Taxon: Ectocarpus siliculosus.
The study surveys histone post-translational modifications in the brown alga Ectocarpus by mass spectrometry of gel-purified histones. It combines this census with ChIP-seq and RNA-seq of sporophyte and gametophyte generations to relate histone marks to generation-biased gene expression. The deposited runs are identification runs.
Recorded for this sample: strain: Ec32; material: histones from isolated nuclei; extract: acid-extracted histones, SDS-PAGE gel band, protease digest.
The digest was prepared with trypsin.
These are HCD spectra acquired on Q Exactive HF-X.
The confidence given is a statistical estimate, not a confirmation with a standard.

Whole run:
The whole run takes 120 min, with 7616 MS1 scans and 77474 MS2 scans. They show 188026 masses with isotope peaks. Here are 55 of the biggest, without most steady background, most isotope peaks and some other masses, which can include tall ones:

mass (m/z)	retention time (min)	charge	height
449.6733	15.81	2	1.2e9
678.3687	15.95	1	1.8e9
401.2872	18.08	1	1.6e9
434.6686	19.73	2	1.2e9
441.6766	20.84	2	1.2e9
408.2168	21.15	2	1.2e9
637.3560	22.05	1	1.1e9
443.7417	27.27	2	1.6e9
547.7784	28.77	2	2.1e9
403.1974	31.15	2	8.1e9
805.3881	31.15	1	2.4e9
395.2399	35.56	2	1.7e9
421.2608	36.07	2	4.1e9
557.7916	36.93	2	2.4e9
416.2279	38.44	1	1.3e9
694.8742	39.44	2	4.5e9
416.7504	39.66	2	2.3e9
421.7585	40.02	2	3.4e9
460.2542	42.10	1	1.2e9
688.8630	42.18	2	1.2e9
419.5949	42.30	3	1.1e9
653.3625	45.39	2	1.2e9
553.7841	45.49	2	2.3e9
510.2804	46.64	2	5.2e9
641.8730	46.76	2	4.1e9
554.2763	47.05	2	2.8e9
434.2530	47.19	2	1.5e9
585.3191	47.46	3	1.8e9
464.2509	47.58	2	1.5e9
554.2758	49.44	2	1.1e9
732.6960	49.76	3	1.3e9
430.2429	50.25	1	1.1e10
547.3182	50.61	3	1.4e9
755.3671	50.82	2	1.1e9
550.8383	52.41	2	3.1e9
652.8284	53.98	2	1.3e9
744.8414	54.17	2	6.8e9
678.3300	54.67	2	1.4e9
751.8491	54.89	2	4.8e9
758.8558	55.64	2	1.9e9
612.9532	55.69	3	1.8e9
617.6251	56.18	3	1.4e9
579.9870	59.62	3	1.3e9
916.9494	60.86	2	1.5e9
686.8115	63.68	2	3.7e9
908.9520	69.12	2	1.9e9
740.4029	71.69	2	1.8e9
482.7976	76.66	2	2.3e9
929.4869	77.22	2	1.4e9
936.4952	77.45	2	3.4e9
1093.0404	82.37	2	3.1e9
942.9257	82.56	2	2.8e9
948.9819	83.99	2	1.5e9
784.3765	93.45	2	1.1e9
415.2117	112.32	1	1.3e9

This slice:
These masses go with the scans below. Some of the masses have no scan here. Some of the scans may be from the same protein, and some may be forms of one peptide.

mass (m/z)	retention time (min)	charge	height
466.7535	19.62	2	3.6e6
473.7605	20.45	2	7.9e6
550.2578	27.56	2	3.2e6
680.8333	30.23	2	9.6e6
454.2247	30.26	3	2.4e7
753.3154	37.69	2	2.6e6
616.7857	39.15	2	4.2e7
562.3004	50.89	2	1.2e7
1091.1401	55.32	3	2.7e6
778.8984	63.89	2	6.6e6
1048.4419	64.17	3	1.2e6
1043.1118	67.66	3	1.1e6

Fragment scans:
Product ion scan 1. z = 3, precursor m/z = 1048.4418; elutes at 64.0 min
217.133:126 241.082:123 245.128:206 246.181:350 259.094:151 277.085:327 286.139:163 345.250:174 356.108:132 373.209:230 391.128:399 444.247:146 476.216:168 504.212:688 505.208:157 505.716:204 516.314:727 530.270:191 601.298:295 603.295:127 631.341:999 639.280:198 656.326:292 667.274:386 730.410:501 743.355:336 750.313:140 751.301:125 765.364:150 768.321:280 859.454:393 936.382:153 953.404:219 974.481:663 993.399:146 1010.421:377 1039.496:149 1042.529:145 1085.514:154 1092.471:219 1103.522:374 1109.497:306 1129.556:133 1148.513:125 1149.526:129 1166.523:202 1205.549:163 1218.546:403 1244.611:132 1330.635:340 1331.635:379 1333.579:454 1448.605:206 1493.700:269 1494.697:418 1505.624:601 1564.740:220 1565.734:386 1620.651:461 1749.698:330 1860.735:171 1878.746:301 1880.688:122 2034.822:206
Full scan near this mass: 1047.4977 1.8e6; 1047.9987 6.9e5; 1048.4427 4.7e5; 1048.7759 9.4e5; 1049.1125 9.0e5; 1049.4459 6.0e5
Labelled peaks: 246.181 = y2 +VK; 345.250 = y3 +V; 516.314 = y5 +GN; 631.341 = y6 +D; 730.410 = y7 +V; 859.454 = y8 +E; 974.481 = y9 +D; 1103.522 = y10 +E; 1218.546 = y11 +D; 1333.579 = y12 +D; 1448.605 = y13 +D; 1505.624 = y14 +G; 1620.651 = y15 +D; 1749.698 = y16 +E; 1878.746 = y17 +E; 2034.822 = y19 +GV; 277.085 = b2 +M[+15.9949]E; 391.128 = b3 +N; 504.212 = b4 +L; 667.274 = b5 +Y; 768.321 = b6 +T; 953.404 = b8 +GQ; 1010.421 = b9 +G; 1109.497 = b10 +V; 1166.523 = b11 +G; 1085.514 = y10-H2O; 1860.735 = y17-H2O; 750.313 = b6-H2O; 751.301 = b6-NH3; 936.382 = b8-NH3; 993.399 = b9-NH3; 1092.471 = b10-NH3; 1148.513 = b11-H2O; 1330.635 = b13-CH4SO; 476.216 = a4; 639.280 = a5; 241.082 = EE-H2O internal; 259.094 = EE internal; 286.139 = GVE internal; 1149.526 = b11-H2O 13C; 1331.635 = b13-CH4SO 13C
Possible identities:
#1 M[+15.9949]ENLYTGQGVGVEEDGDDDEDEVDGNVVK | 99%
Protein: Large ribosomal subunit protein uL18 C-terminal eukaryotes domain-containing protein (Esi_0062_0008, D8LR22)
Likely co-fragmented peptide: GDPFLAYSNSGAAVSPDAPEK, charge 2, m/z 1046.99; its peaks: 373.209 = y3; 444.247 = y4; 601.298 = b6; 656.326 = y6; 743.355 = y7

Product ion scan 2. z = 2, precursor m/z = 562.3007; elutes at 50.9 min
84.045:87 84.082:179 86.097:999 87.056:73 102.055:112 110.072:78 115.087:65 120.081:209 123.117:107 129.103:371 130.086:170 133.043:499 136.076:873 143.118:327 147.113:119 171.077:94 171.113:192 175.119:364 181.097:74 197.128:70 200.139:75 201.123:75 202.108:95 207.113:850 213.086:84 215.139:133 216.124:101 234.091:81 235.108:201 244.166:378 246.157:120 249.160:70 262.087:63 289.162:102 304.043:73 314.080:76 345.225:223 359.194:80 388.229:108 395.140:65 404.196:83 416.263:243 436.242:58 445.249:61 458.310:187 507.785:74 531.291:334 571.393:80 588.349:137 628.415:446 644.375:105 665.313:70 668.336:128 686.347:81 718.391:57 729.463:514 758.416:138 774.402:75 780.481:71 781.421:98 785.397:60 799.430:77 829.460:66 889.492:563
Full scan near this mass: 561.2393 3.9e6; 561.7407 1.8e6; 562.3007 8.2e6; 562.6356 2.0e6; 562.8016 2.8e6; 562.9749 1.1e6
Labelled peaks: 175.119 = y1 +R; 246.157 = y2 +A; 345.225 = y3 +V; 458.310 = y4 +L; 571.393 = y5 +L; 628.415 = y6 +G; 729.463 = y7 +T; 889.492 = y8 +C[+57.0215]; 445.249 = y8 2+; 235.108 = b2 +AY; 395.140 = b3 +C[+57.0215]; 436.242 = y8-H2O 2+; 207.113 = a2; 143.118 = GL-CO internal; 171.113 = GL internal; 234.091 = C[+57.0215]T-CO internal; 262.087 = C[+57.0215]T internal; 86.097 = immonium L/I; 133.043 = immonium C(cam); 136.076 = immonium Y
Possible identities:
#1 AYC[+57.0215]TGLLVAR | 99%
Protein: Large ribosomal subunit protein uL18 C-terminal eukaryotes domain-containing protein (Esi_0062_0008, D8LR22)

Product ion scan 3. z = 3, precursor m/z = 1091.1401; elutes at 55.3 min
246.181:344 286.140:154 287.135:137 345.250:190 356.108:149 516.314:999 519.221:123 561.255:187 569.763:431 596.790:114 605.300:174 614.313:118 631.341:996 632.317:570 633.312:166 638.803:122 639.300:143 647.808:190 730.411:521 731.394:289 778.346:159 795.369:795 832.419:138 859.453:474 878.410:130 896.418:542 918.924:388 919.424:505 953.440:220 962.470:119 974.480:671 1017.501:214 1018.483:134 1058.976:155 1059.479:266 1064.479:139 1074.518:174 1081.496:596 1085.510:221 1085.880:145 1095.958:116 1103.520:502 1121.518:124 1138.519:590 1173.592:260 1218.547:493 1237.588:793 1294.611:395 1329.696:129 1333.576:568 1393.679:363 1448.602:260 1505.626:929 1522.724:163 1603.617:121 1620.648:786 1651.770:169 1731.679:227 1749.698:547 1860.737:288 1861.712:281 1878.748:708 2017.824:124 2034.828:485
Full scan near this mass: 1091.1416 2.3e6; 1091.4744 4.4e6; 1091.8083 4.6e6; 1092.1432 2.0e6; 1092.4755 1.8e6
Compared with scan 1, this peptide measures about 128.09 Da heavier. Recurring here: that scan's y11, y12, y13, y14, y15, y16, y17 and y19. Shifted by that mass: scan 1's b3 to 519.221 (b4 here), b5 to 795.369 (b6 here), b6 to 896.418 (b7 here), b8 to 1081.496 (b9 here), b9 to 1138.519 (b10 here).
Labelled peaks: 246.181 = y2 +VK; 345.250 = y3 +V; 516.314 = y5 +GN; 631.341 = y6 +D; 730.411 = y7 +V; 859.453 = y8 +E; 974.480 = y9 +D; 1103.520 = y10 +E; 1218.547 = y11 +D; 1333.576 = y12 +D; 1448.602 = y13 +D; 1505.626 = y14 +G; 1620.648 = y15 +D; 1749.698 = y16 +E; 1878.748 = y17 +E; 2034.828 = y19 +GV; 1095.958 = y21 2+ +GV; 519.221 = b4; 795.369 = b6 +LY; 896.418 = b7 +T; 953.440 = b8 +G; 1081.496 = b9 +Q; 1138.519 = b10 +G; 569.763 = b10 2+; 1237.588 = b11 +V; 1294.611 = b12 +G; 647.808 = b12 2+; 1393.679 = b13 +V; 1522.724 = b14 +E; 1651.770 = b15 +E; 614.313 = y6-NH3; 1085.510 = y10-H2O; 1603.617 = y15-NH3; 1731.679 = y16-H2O; 1860.737 = y17-H2O; 1861.712 = y17-NH3; 778.346 = b6-NH3; 832.419 = b7-CH4SO; 878.410 = b7-H2O; 1017.501 = b9-CH4SO; 1064.479 = b9-NH3; 1074.518 = b10-CH4SO; 561.255 = b10-NH3 2+; 1173.592 = b11-CH4SO; 638.803 = b12-H2O 2+; 639.300 = b12-NH3 2+; 286.140 = GVE internal; 287.135 = TGQ internal
Possible identities:
#1 KM[+15.9949]ENLYTGQGVGVEEDGDDDEDEVDGNVVK | 99%
Protein: Large ribosomal subunit protein uL18 C-terminal eukaryotes domain-containing protein (Esi_0062_0008, D8LR22)

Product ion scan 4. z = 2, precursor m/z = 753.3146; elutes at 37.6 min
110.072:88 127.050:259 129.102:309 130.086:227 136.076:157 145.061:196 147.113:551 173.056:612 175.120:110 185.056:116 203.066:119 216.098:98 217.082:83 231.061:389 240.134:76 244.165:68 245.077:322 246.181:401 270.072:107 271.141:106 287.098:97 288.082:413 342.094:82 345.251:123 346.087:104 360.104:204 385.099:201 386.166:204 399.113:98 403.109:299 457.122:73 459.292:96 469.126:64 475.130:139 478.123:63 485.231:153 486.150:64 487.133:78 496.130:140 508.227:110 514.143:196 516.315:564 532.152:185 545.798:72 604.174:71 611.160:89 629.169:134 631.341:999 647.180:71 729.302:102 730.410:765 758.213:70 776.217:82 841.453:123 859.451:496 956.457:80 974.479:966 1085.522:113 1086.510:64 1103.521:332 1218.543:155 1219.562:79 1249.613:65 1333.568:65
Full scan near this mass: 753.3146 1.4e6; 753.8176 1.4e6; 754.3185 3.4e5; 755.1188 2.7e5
Relative to scan 1, this peptide measures about 1637.69 Da lighter. Shared peaks include scan 1's y5, y6, y7, y8, y9, y10, y11 and y12.
Labelled peaks: 147.113 = y1 +K; 246.181 = y2 +V; 345.251 = y3 +V; 459.292 = y4 +N; 516.315 = y5 +G; 631.341 = y6 +D; 730.410 = y7 +V; 859.451 = y8 +E; 974.479 = y9 +D; 1103.521 = y10 +E; 1218.543 = y11 +D; 1333.568 = y12 +D; 173.056 = b2 +GD; 288.082 = b3 +D; 403.109 = b4 +D; 532.152 = b5 +E; 647.180 = b6 +D; 776.217 = b7 +E; 129.102 = y1-H2O; 130.086 = y1-NH3; 270.072 = b3-H2O; 385.099 = b4-H2O; 514.143 = b5-H2O; 629.169 = b6-H2O; 758.213 = b7-H2O; 145.061 = a2; 203.066 = DD-CO internal; 217.082 = DE-CO internal; 231.061 = DD internal; 245.077 = DE internal; 271.141 = GNV internal; 287.098 = DGN internal; 342.094 = DDE-H2O internal; 346.087 = DDD internal; 360.104 = DDE internal; 386.166 = VDGN internal; 475.130 = DDDE internal
Possible identities:
#1 GDDDEDEVDGNVVK | 99%
Protein: Large ribosomal subunit protein uL18 C-terminal eukaryotes domain-containing protein (Esi_0062_0008, D8LR22)

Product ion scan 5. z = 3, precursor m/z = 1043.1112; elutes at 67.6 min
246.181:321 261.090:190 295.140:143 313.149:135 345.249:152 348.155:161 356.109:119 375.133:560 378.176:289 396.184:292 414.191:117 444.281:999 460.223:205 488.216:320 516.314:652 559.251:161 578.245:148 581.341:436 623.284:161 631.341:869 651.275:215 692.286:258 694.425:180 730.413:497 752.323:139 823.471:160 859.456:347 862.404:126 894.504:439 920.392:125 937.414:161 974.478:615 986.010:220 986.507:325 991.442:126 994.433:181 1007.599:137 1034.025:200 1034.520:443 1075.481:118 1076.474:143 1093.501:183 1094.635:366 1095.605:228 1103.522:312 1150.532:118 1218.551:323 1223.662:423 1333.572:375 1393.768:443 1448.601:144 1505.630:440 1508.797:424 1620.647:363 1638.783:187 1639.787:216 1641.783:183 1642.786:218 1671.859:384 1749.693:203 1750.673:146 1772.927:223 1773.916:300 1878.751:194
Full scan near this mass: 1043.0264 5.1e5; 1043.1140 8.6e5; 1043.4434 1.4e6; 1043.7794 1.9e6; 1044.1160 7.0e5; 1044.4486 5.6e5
Against scan 1, this peptide measures about 15.99 Da lighter. The peaks in common include that scan's y10, y11, y12, y13, y14, y15, y16 and y17. Shifted by that mass: scan 1's b2 to 261.090, b3 to 375.133, b4 to 488.216, b5 to 651.275, b6 to 752.323.
Labelled peaks: 246.181 = y2 +VK; 345.249 = y3 +V; 516.314 = y5 +GN; 631.341 = y6 +D; 730.413 = y7 +V; 859.456 = y8 +E; 974.478 = y9 +D; 1103.522 = y10 +E; 1218.551 = y11 +D; 1333.572 = y12 +D; 1448.601 = y13 +D; 1505.630 = y14 +G; 1620.647 = y15 +D; 1749.693 = y16 +E; 1878.751 = y17 +E; 261.090 = b2 +ME; 375.133 = b3 +N; 488.216 = b4 +L; 651.275 = b5 +Y; 752.323 = b6 +T; 937.414 = b8 +GQ; 994.433 = b9 +G; 1093.501 = b10 +V; 1150.532 = b11 +G; 920.392 = b8-NH3; 1075.481 = b10-H2O; 1076.474 = b10-NH3; 460.223 = a4; 623.284 = a5
Possible identities:
#1 MENLYTGQGVGVEEDGDDDEDEVDGNVVK | 99%
Protein: Large ribosomal subunit protein uL18 C-terminal eukaryotes domain-containing protein (Esi_0062_0008, D8LR22)
Likely co-fragmented peptide: NPTTYDGLESIAEIHPSIK, charge 2, m/z 1043.03; its peaks: 313.149 = b3; 444.281 = y4; 581.341 = y5; 692.286 = b6; 694.425 = y6; 823.471 = y7; 894.504 = y8; 991.442 = b9; 1223.662 = y11; 1393.768 = y13; 1508.797 = y14; 1641.783 = b15; 1671.859 = y15

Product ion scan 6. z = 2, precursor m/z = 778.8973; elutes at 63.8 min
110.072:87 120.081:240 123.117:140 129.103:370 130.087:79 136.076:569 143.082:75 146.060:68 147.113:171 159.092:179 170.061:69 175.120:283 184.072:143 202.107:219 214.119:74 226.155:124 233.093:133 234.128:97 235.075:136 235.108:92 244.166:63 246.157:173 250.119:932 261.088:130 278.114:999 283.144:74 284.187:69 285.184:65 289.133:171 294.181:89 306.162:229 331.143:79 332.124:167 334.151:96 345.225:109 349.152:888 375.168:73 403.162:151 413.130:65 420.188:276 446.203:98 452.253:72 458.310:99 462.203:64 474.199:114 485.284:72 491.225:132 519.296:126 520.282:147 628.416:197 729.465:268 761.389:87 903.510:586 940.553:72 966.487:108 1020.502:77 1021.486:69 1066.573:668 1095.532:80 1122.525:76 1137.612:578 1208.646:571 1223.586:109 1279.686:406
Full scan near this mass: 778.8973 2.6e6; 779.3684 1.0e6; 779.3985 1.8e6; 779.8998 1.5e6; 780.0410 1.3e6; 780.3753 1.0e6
Compared with scan 2, the neutral mass is about 433.19 Da heavier. Shared peaks include scan 2's y1, y2, y3, y4, y6 and y7.
Labelled peaks: 175.120 = y1 +R; 246.157 = y2 +A; 345.225 = y3 +V; 458.310 = y4 +L; 628.416 = y6 +GL; 729.465 = y7 +T; 903.510 = y8 +C[+71.0371]; 1066.573 = y9 +Y; 1137.612 = y10 +A; 1208.646 = y11 +A; 1279.686 = y12 +A; 278.114 = b2 +NY; 349.152 = b3 +A; 420.188 = b4 +A; 491.225 = b5 +A; 261.088 = b2-NH3; 331.143 = b3-H2O; 332.124 = b3-NH3; 403.162 = b4-NH3; 474.199 = b5-NH3; 250.119 = a2; 143.082 = AA internal; 214.119 = AAA internal; 235.108 = YA internal; 136.076 = immonium Y
Possible identities:
#1 NYAAAYC[+71.0371]TGLLVAR | 90%
Protein: Large ribosomal subunit protein uL18 C-terminal eukaryotes domain-containing protein (Esi_0062_0008, D8LR22)

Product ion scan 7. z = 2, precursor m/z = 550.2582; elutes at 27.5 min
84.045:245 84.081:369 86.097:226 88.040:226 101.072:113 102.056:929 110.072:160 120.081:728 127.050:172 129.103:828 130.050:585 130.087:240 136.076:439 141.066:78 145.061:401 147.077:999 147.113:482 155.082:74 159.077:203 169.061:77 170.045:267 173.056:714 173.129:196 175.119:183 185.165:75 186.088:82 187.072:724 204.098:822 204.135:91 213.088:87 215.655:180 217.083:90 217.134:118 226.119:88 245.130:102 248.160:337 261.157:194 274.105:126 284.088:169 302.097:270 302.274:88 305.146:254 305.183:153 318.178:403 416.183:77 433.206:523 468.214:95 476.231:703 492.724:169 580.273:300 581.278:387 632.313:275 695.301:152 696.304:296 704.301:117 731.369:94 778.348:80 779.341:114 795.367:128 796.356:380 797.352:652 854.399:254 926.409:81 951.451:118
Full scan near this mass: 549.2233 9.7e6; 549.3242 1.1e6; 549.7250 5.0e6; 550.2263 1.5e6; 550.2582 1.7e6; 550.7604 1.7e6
Labelled peaks: 147.077 = y1 +Q; 204.098 = y2 +G; 305.146 = y3 +T; 468.214 = y4 +Y; 632.313 = b5; 795.367 = b6 +Y; 130.050 = y1-NH3; 186.088 = y2-H2O; 187.072 = y2-NH3; 731.369 = b6-CH4SO; 778.348 = b6-NH3; 84.045 = immonium E-H2O; 84.081 = immonium K-NH3; 86.097 = immonium L/I; 101.072 = immonium Q; 102.056 = immonium E; 136.076 = immonium Y
Possible identities:
#1 KM[+15.9949]ENLYTGQ | 99%
Protein: Large ribosomal subunit protein uL18 C-terminal eukaryotes domain-containing protein (Esi_0062_0008, D8LR22)

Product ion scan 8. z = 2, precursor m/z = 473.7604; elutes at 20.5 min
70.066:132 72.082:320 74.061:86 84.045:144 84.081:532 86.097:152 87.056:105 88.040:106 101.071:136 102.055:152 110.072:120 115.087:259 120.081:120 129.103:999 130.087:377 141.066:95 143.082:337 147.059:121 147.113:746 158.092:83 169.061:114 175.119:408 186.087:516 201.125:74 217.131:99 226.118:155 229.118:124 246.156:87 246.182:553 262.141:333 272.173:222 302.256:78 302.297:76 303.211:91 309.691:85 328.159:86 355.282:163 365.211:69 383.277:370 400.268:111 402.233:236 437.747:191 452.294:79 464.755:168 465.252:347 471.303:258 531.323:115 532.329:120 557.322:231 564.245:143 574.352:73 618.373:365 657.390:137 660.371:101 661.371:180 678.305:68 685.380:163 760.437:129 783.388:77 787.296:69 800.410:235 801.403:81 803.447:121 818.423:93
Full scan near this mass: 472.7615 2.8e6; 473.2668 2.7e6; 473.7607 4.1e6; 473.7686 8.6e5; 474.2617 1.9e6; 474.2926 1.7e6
Labelled peaks: 147.113 = y1 +K; 262.141 = y2 +D; 564.245 = y4 +C[+71.0371]Q; 383.277 = b3 +RLI; 557.322 = b4 +C[+71.0371]; 685.380 = b5 +Q; 800.410 = b6 +D; 129.103 = y1-H2O; 130.087 = y1-NH3; 783.388 = b6-NH3; 355.282 = a3; 657.390 = a5; 464.755 = precursor-H2O 2+; 465.252 = precursor-NH3 2+; 84.045 = immonium Q-NH3; 84.081 = immonium K-NH3; 86.097 = immonium L/I; 88.040 = immonium D; 101.071 = immonium Q
Possible identities:
#1 RLIC[+71.0371]QDK | 90%
Protein: Large ribosomal subunit protein uL18 C-terminal eukaryotes domain-containing protein (Esi_0062_0008, D8LR22)

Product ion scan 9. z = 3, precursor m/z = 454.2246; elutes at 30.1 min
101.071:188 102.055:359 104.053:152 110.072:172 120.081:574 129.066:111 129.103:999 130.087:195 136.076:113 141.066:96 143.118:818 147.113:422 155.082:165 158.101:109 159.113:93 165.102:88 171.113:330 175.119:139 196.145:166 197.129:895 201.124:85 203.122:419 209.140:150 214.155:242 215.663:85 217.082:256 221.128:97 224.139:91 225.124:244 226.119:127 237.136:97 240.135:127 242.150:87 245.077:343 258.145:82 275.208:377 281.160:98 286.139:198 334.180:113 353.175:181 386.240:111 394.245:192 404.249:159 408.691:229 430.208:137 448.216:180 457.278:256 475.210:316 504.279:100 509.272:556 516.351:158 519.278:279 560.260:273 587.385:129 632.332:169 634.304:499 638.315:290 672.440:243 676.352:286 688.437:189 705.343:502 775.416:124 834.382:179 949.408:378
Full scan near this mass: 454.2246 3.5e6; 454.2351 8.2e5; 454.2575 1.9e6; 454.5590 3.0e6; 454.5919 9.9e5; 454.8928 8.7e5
Labelled peaks: 147.113 = y1 +K; 275.208 = y2 +K; 404.249 = y3 +E; 519.278 = y4 +D; 634.304 = y5 +D; 705.343 = y6 +A; 353.175 = y6 2+; 834.382 = y7 +E; 949.408 = y8 +D; 475.210 = y8 2+; 560.260 = y10 2+ +GL; 242.150 = b2 +QL; 129.103 = y1-H2O; 130.087 = y1-NH3; 386.240 = y3-H2O; 408.691 = y7-H2O 2+; 224.139 = b2-H2O; 225.124 = b2-NH3; 281.160 = b3-H2O; 394.245 = b4-H2O; 509.272 = b5-H2O; 638.315 = b6-H2O; 101.071 = a1; 214.155 = a2; 143.118 = LG-CO internal; 171.113 = LG internal; 217.082 = DE-CO internal; 240.135 = EK-H2O internal; 245.077 = DE internal; 258.145 = EK internal; 286.139 = GLD internal; 102.055 = immonium E
Possible identities:
#1 QLGLDEADDEKK | 99%
Protein: Large ribosomal subunit protein uL18 C-terminal eukaryotes domain-containing protein (Esi_0062_0008, D8LR22)
Likely co-fragmented peptide: QAFTPQTAAAVKK, charge 3, m/z 454.26; its peaks: 448.216 = b4; 516.351 = y5; 587.385 = y6; 688.437 = y7

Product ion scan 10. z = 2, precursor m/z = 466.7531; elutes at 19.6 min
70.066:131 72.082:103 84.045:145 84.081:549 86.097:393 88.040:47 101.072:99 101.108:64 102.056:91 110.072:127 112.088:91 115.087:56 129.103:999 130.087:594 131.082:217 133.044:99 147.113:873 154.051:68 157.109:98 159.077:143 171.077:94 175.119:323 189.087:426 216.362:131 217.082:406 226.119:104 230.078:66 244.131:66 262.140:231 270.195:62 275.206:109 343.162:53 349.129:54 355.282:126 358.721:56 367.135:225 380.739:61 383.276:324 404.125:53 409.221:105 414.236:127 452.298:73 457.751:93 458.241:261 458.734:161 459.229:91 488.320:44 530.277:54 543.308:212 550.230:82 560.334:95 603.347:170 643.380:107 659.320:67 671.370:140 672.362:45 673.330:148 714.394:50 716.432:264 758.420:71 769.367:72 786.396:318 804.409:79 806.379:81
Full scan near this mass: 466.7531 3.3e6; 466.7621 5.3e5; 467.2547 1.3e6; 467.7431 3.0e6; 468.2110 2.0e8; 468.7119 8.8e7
Compared with scan 8, the neutral mass is about 14.01 Da lighter. Shared peaks include that scan's b3, y1 and y2. Shifted by that mass: that scan's b4 to 543.308, b5 to 671.370, b6 to 786.396, y4 to 550.230.
Labelled peaks: 147.113 = y1 +K; 262.140 = y2 +D; 550.230 = y4 +C[+57.0215]Q; 270.195 = b2 +RL; 383.276 = b3 +I; 543.308 = b4 +C[+57.0215]; 671.370 = b5 +Q; 786.396 = b6 +D; 129.103 = y1-H2O; 130.087 = y1-NH3; 244.131 = y2-H2O; 769.367 = b6-NH3; 355.282 = a3; 457.751 = precursor-H2O 2+; 458.241 = precursor-NH3 2+; 404.125 = C[+57.0215]QD internal; 84.045 = immonium Q-NH3; 84.081 = immonium K-NH3; 86.097 = immonium L/I; 88.040 = immonium D; 101.072 = immonium Q; 101.108 = immonium K; 112.088 = immonium R-NH3; 133.044 = immonium C(cam)
Possible identities:
#1 RLIC[+57.0215]QDK | 99%
Protein: Large ribosomal subunit protein uL18 C-terminal eukaryotes domain-containing protein (Esi_0062_0008, D8LR22)

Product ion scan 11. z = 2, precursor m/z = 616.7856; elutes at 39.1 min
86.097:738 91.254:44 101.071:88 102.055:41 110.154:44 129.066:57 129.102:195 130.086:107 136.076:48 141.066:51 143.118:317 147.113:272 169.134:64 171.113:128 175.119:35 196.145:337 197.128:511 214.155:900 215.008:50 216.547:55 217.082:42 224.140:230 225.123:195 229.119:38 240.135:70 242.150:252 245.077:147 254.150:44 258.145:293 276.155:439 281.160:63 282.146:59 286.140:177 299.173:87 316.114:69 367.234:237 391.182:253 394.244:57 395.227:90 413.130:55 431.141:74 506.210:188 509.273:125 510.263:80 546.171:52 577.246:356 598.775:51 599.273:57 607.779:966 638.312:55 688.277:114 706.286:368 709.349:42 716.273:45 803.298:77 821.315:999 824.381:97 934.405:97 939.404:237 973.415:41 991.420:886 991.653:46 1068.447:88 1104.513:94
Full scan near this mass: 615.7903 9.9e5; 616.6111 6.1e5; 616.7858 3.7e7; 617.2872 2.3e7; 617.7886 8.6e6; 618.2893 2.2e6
Compared with scan 9, the neutral mass is about 128.10 Da lighter. The peaks in common include that scan's b2 and y1. Shifted by that mass: scan 9's y3 to 276.155 (y2 here), y4 to 391.182 (y3 here), y5 to 506.210 (y4 here), y6 to 577.246 (y5 here), y7 to 706.286 (y6 here).
Labelled peaks: 147.113 = y1 +K; 276.155 = y2 +E; 391.182 = y3 +D; 506.210 = y4 +D; 577.246 = y5 +A; 706.286 = y6 +E; 821.315 = y7 +D; 934.405 = y8 +L; 991.420 = y9 +G; 1104.513 = y10 +L; 242.150 = b2 +QL; 299.173 = b3 +G; 129.102 = y1-H2O; 130.086 = y1-NH3; 258.145 = y2-H2O; 688.277 = y6-H2O; 803.298 = y7-H2O; 973.415 = y9-H2O; 224.140 = b2-H2O; 225.123 = b2-NH3; 281.160 = b3-H2O; 282.146 = b3-NH3; 394.244 = b4-H2O; 395.227 = b4-NH3; 509.273 = b5-H2O; 638.312 = b6-H2O; 709.349 = b7-H2O; 824.381 = b8-H2O; 939.404 = b9-H2O; 1068.447 = b10-H2O; 101.071 = a1; 214.155 = a2; 607.779 = precursor-H2O 2+; 143.118 = LG-CO internal; 171.113 = LG internal; 217.082 = DE-CO internal; 229.119 = LD internal; 245.077 = DE internal; 286.140 = GLD internal; 316.114 = DEA internal; 431.141 = DEAD internal; 86.097 = immonium L/I; 102.055 = immonium E
Possible identities:
#1 QLGLDEADDEK | 99%
Protein: Large ribosomal subunit protein uL18 C-terminal eukaryotes domain-containing protein (Esi_0062_0008, D8LR22)

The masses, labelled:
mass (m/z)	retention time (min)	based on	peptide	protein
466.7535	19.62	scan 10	RLIC[+57.0215]QDK	Large ribosomal subunit protein uL18 C-terminal eukaryotes domain-containing protein (D8LR22)
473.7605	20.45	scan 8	RLIC[+71.0371]QDK	Large ribosomal subunit protein uL18 C-terminal eukaryotes domain-containing protein (D8LR22)
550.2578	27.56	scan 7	KM[+15.9949]ENLYTGQ	Large ribosomal subunit protein uL18 C-terminal eukaryotes domain-containing protein (D8LR22)
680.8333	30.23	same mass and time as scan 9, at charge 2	QLGLDEADDEKK	Large ribosomal subunit protein uL18 C-terminal eukaryotes domain-containing protein (D8LR22)
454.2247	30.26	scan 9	QLGLDEADDEKK	Large ribosomal subunit protein uL18 C-terminal eukaryotes domain-containing protein (D8LR22)
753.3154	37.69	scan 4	GDDDEDEVDGNVVK	Large ribosomal subunit protein uL18 C-terminal eukaryotes domain-containing protein (D8LR22)
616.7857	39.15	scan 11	QLGLDEADDEK	Large ribosomal subunit protein uL18 C-terminal eukaryotes domain-containing protein (D8LR22)
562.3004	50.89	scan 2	AYC[+57.0215]TGLLVAR	Large ribosomal subunit protein uL18 C-terminal eukaryotes domain-containing protein (D8LR22)
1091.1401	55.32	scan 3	KM[+15.9949]ENLYTGQGVGVEEDGDDDEDEVDGNVVK	Large ribosomal subunit protein uL18 C-terminal eukaryotes domain-containing protein (D8LR22)
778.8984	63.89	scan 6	NYAAAYC[+71.0371]TGLLVAR	Large ribosomal subunit protein uL18 C-terminal eukaryotes domain-containing protein (D8LR22)
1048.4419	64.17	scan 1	M[+15.9949]ENLYTGQGVGVEEDGDDDEDEVDGNVVK	Large ribosomal subunit protein uL18 C-terminal eukaryotes domain-containing protein (D8LR22)
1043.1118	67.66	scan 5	MENLYTGQGVGVEEDGDDDEDEVDGNVVK	Large ribosomal subunit protein uL18 C-terminal eukaryotes domain-containing protein (D8LR22)

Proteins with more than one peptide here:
- Scans 1, 2, 3, 4, 5, 6, 7, 8, 9, 10 and 11: 9 peptides of Large ribosomal subunit protein uL18 C-terminal eukaryotes domain-containing protein (Esi_0062_0008, D8LR22). These scans cover residues 35-41, 94-107 and 112-152 of its 326 residues.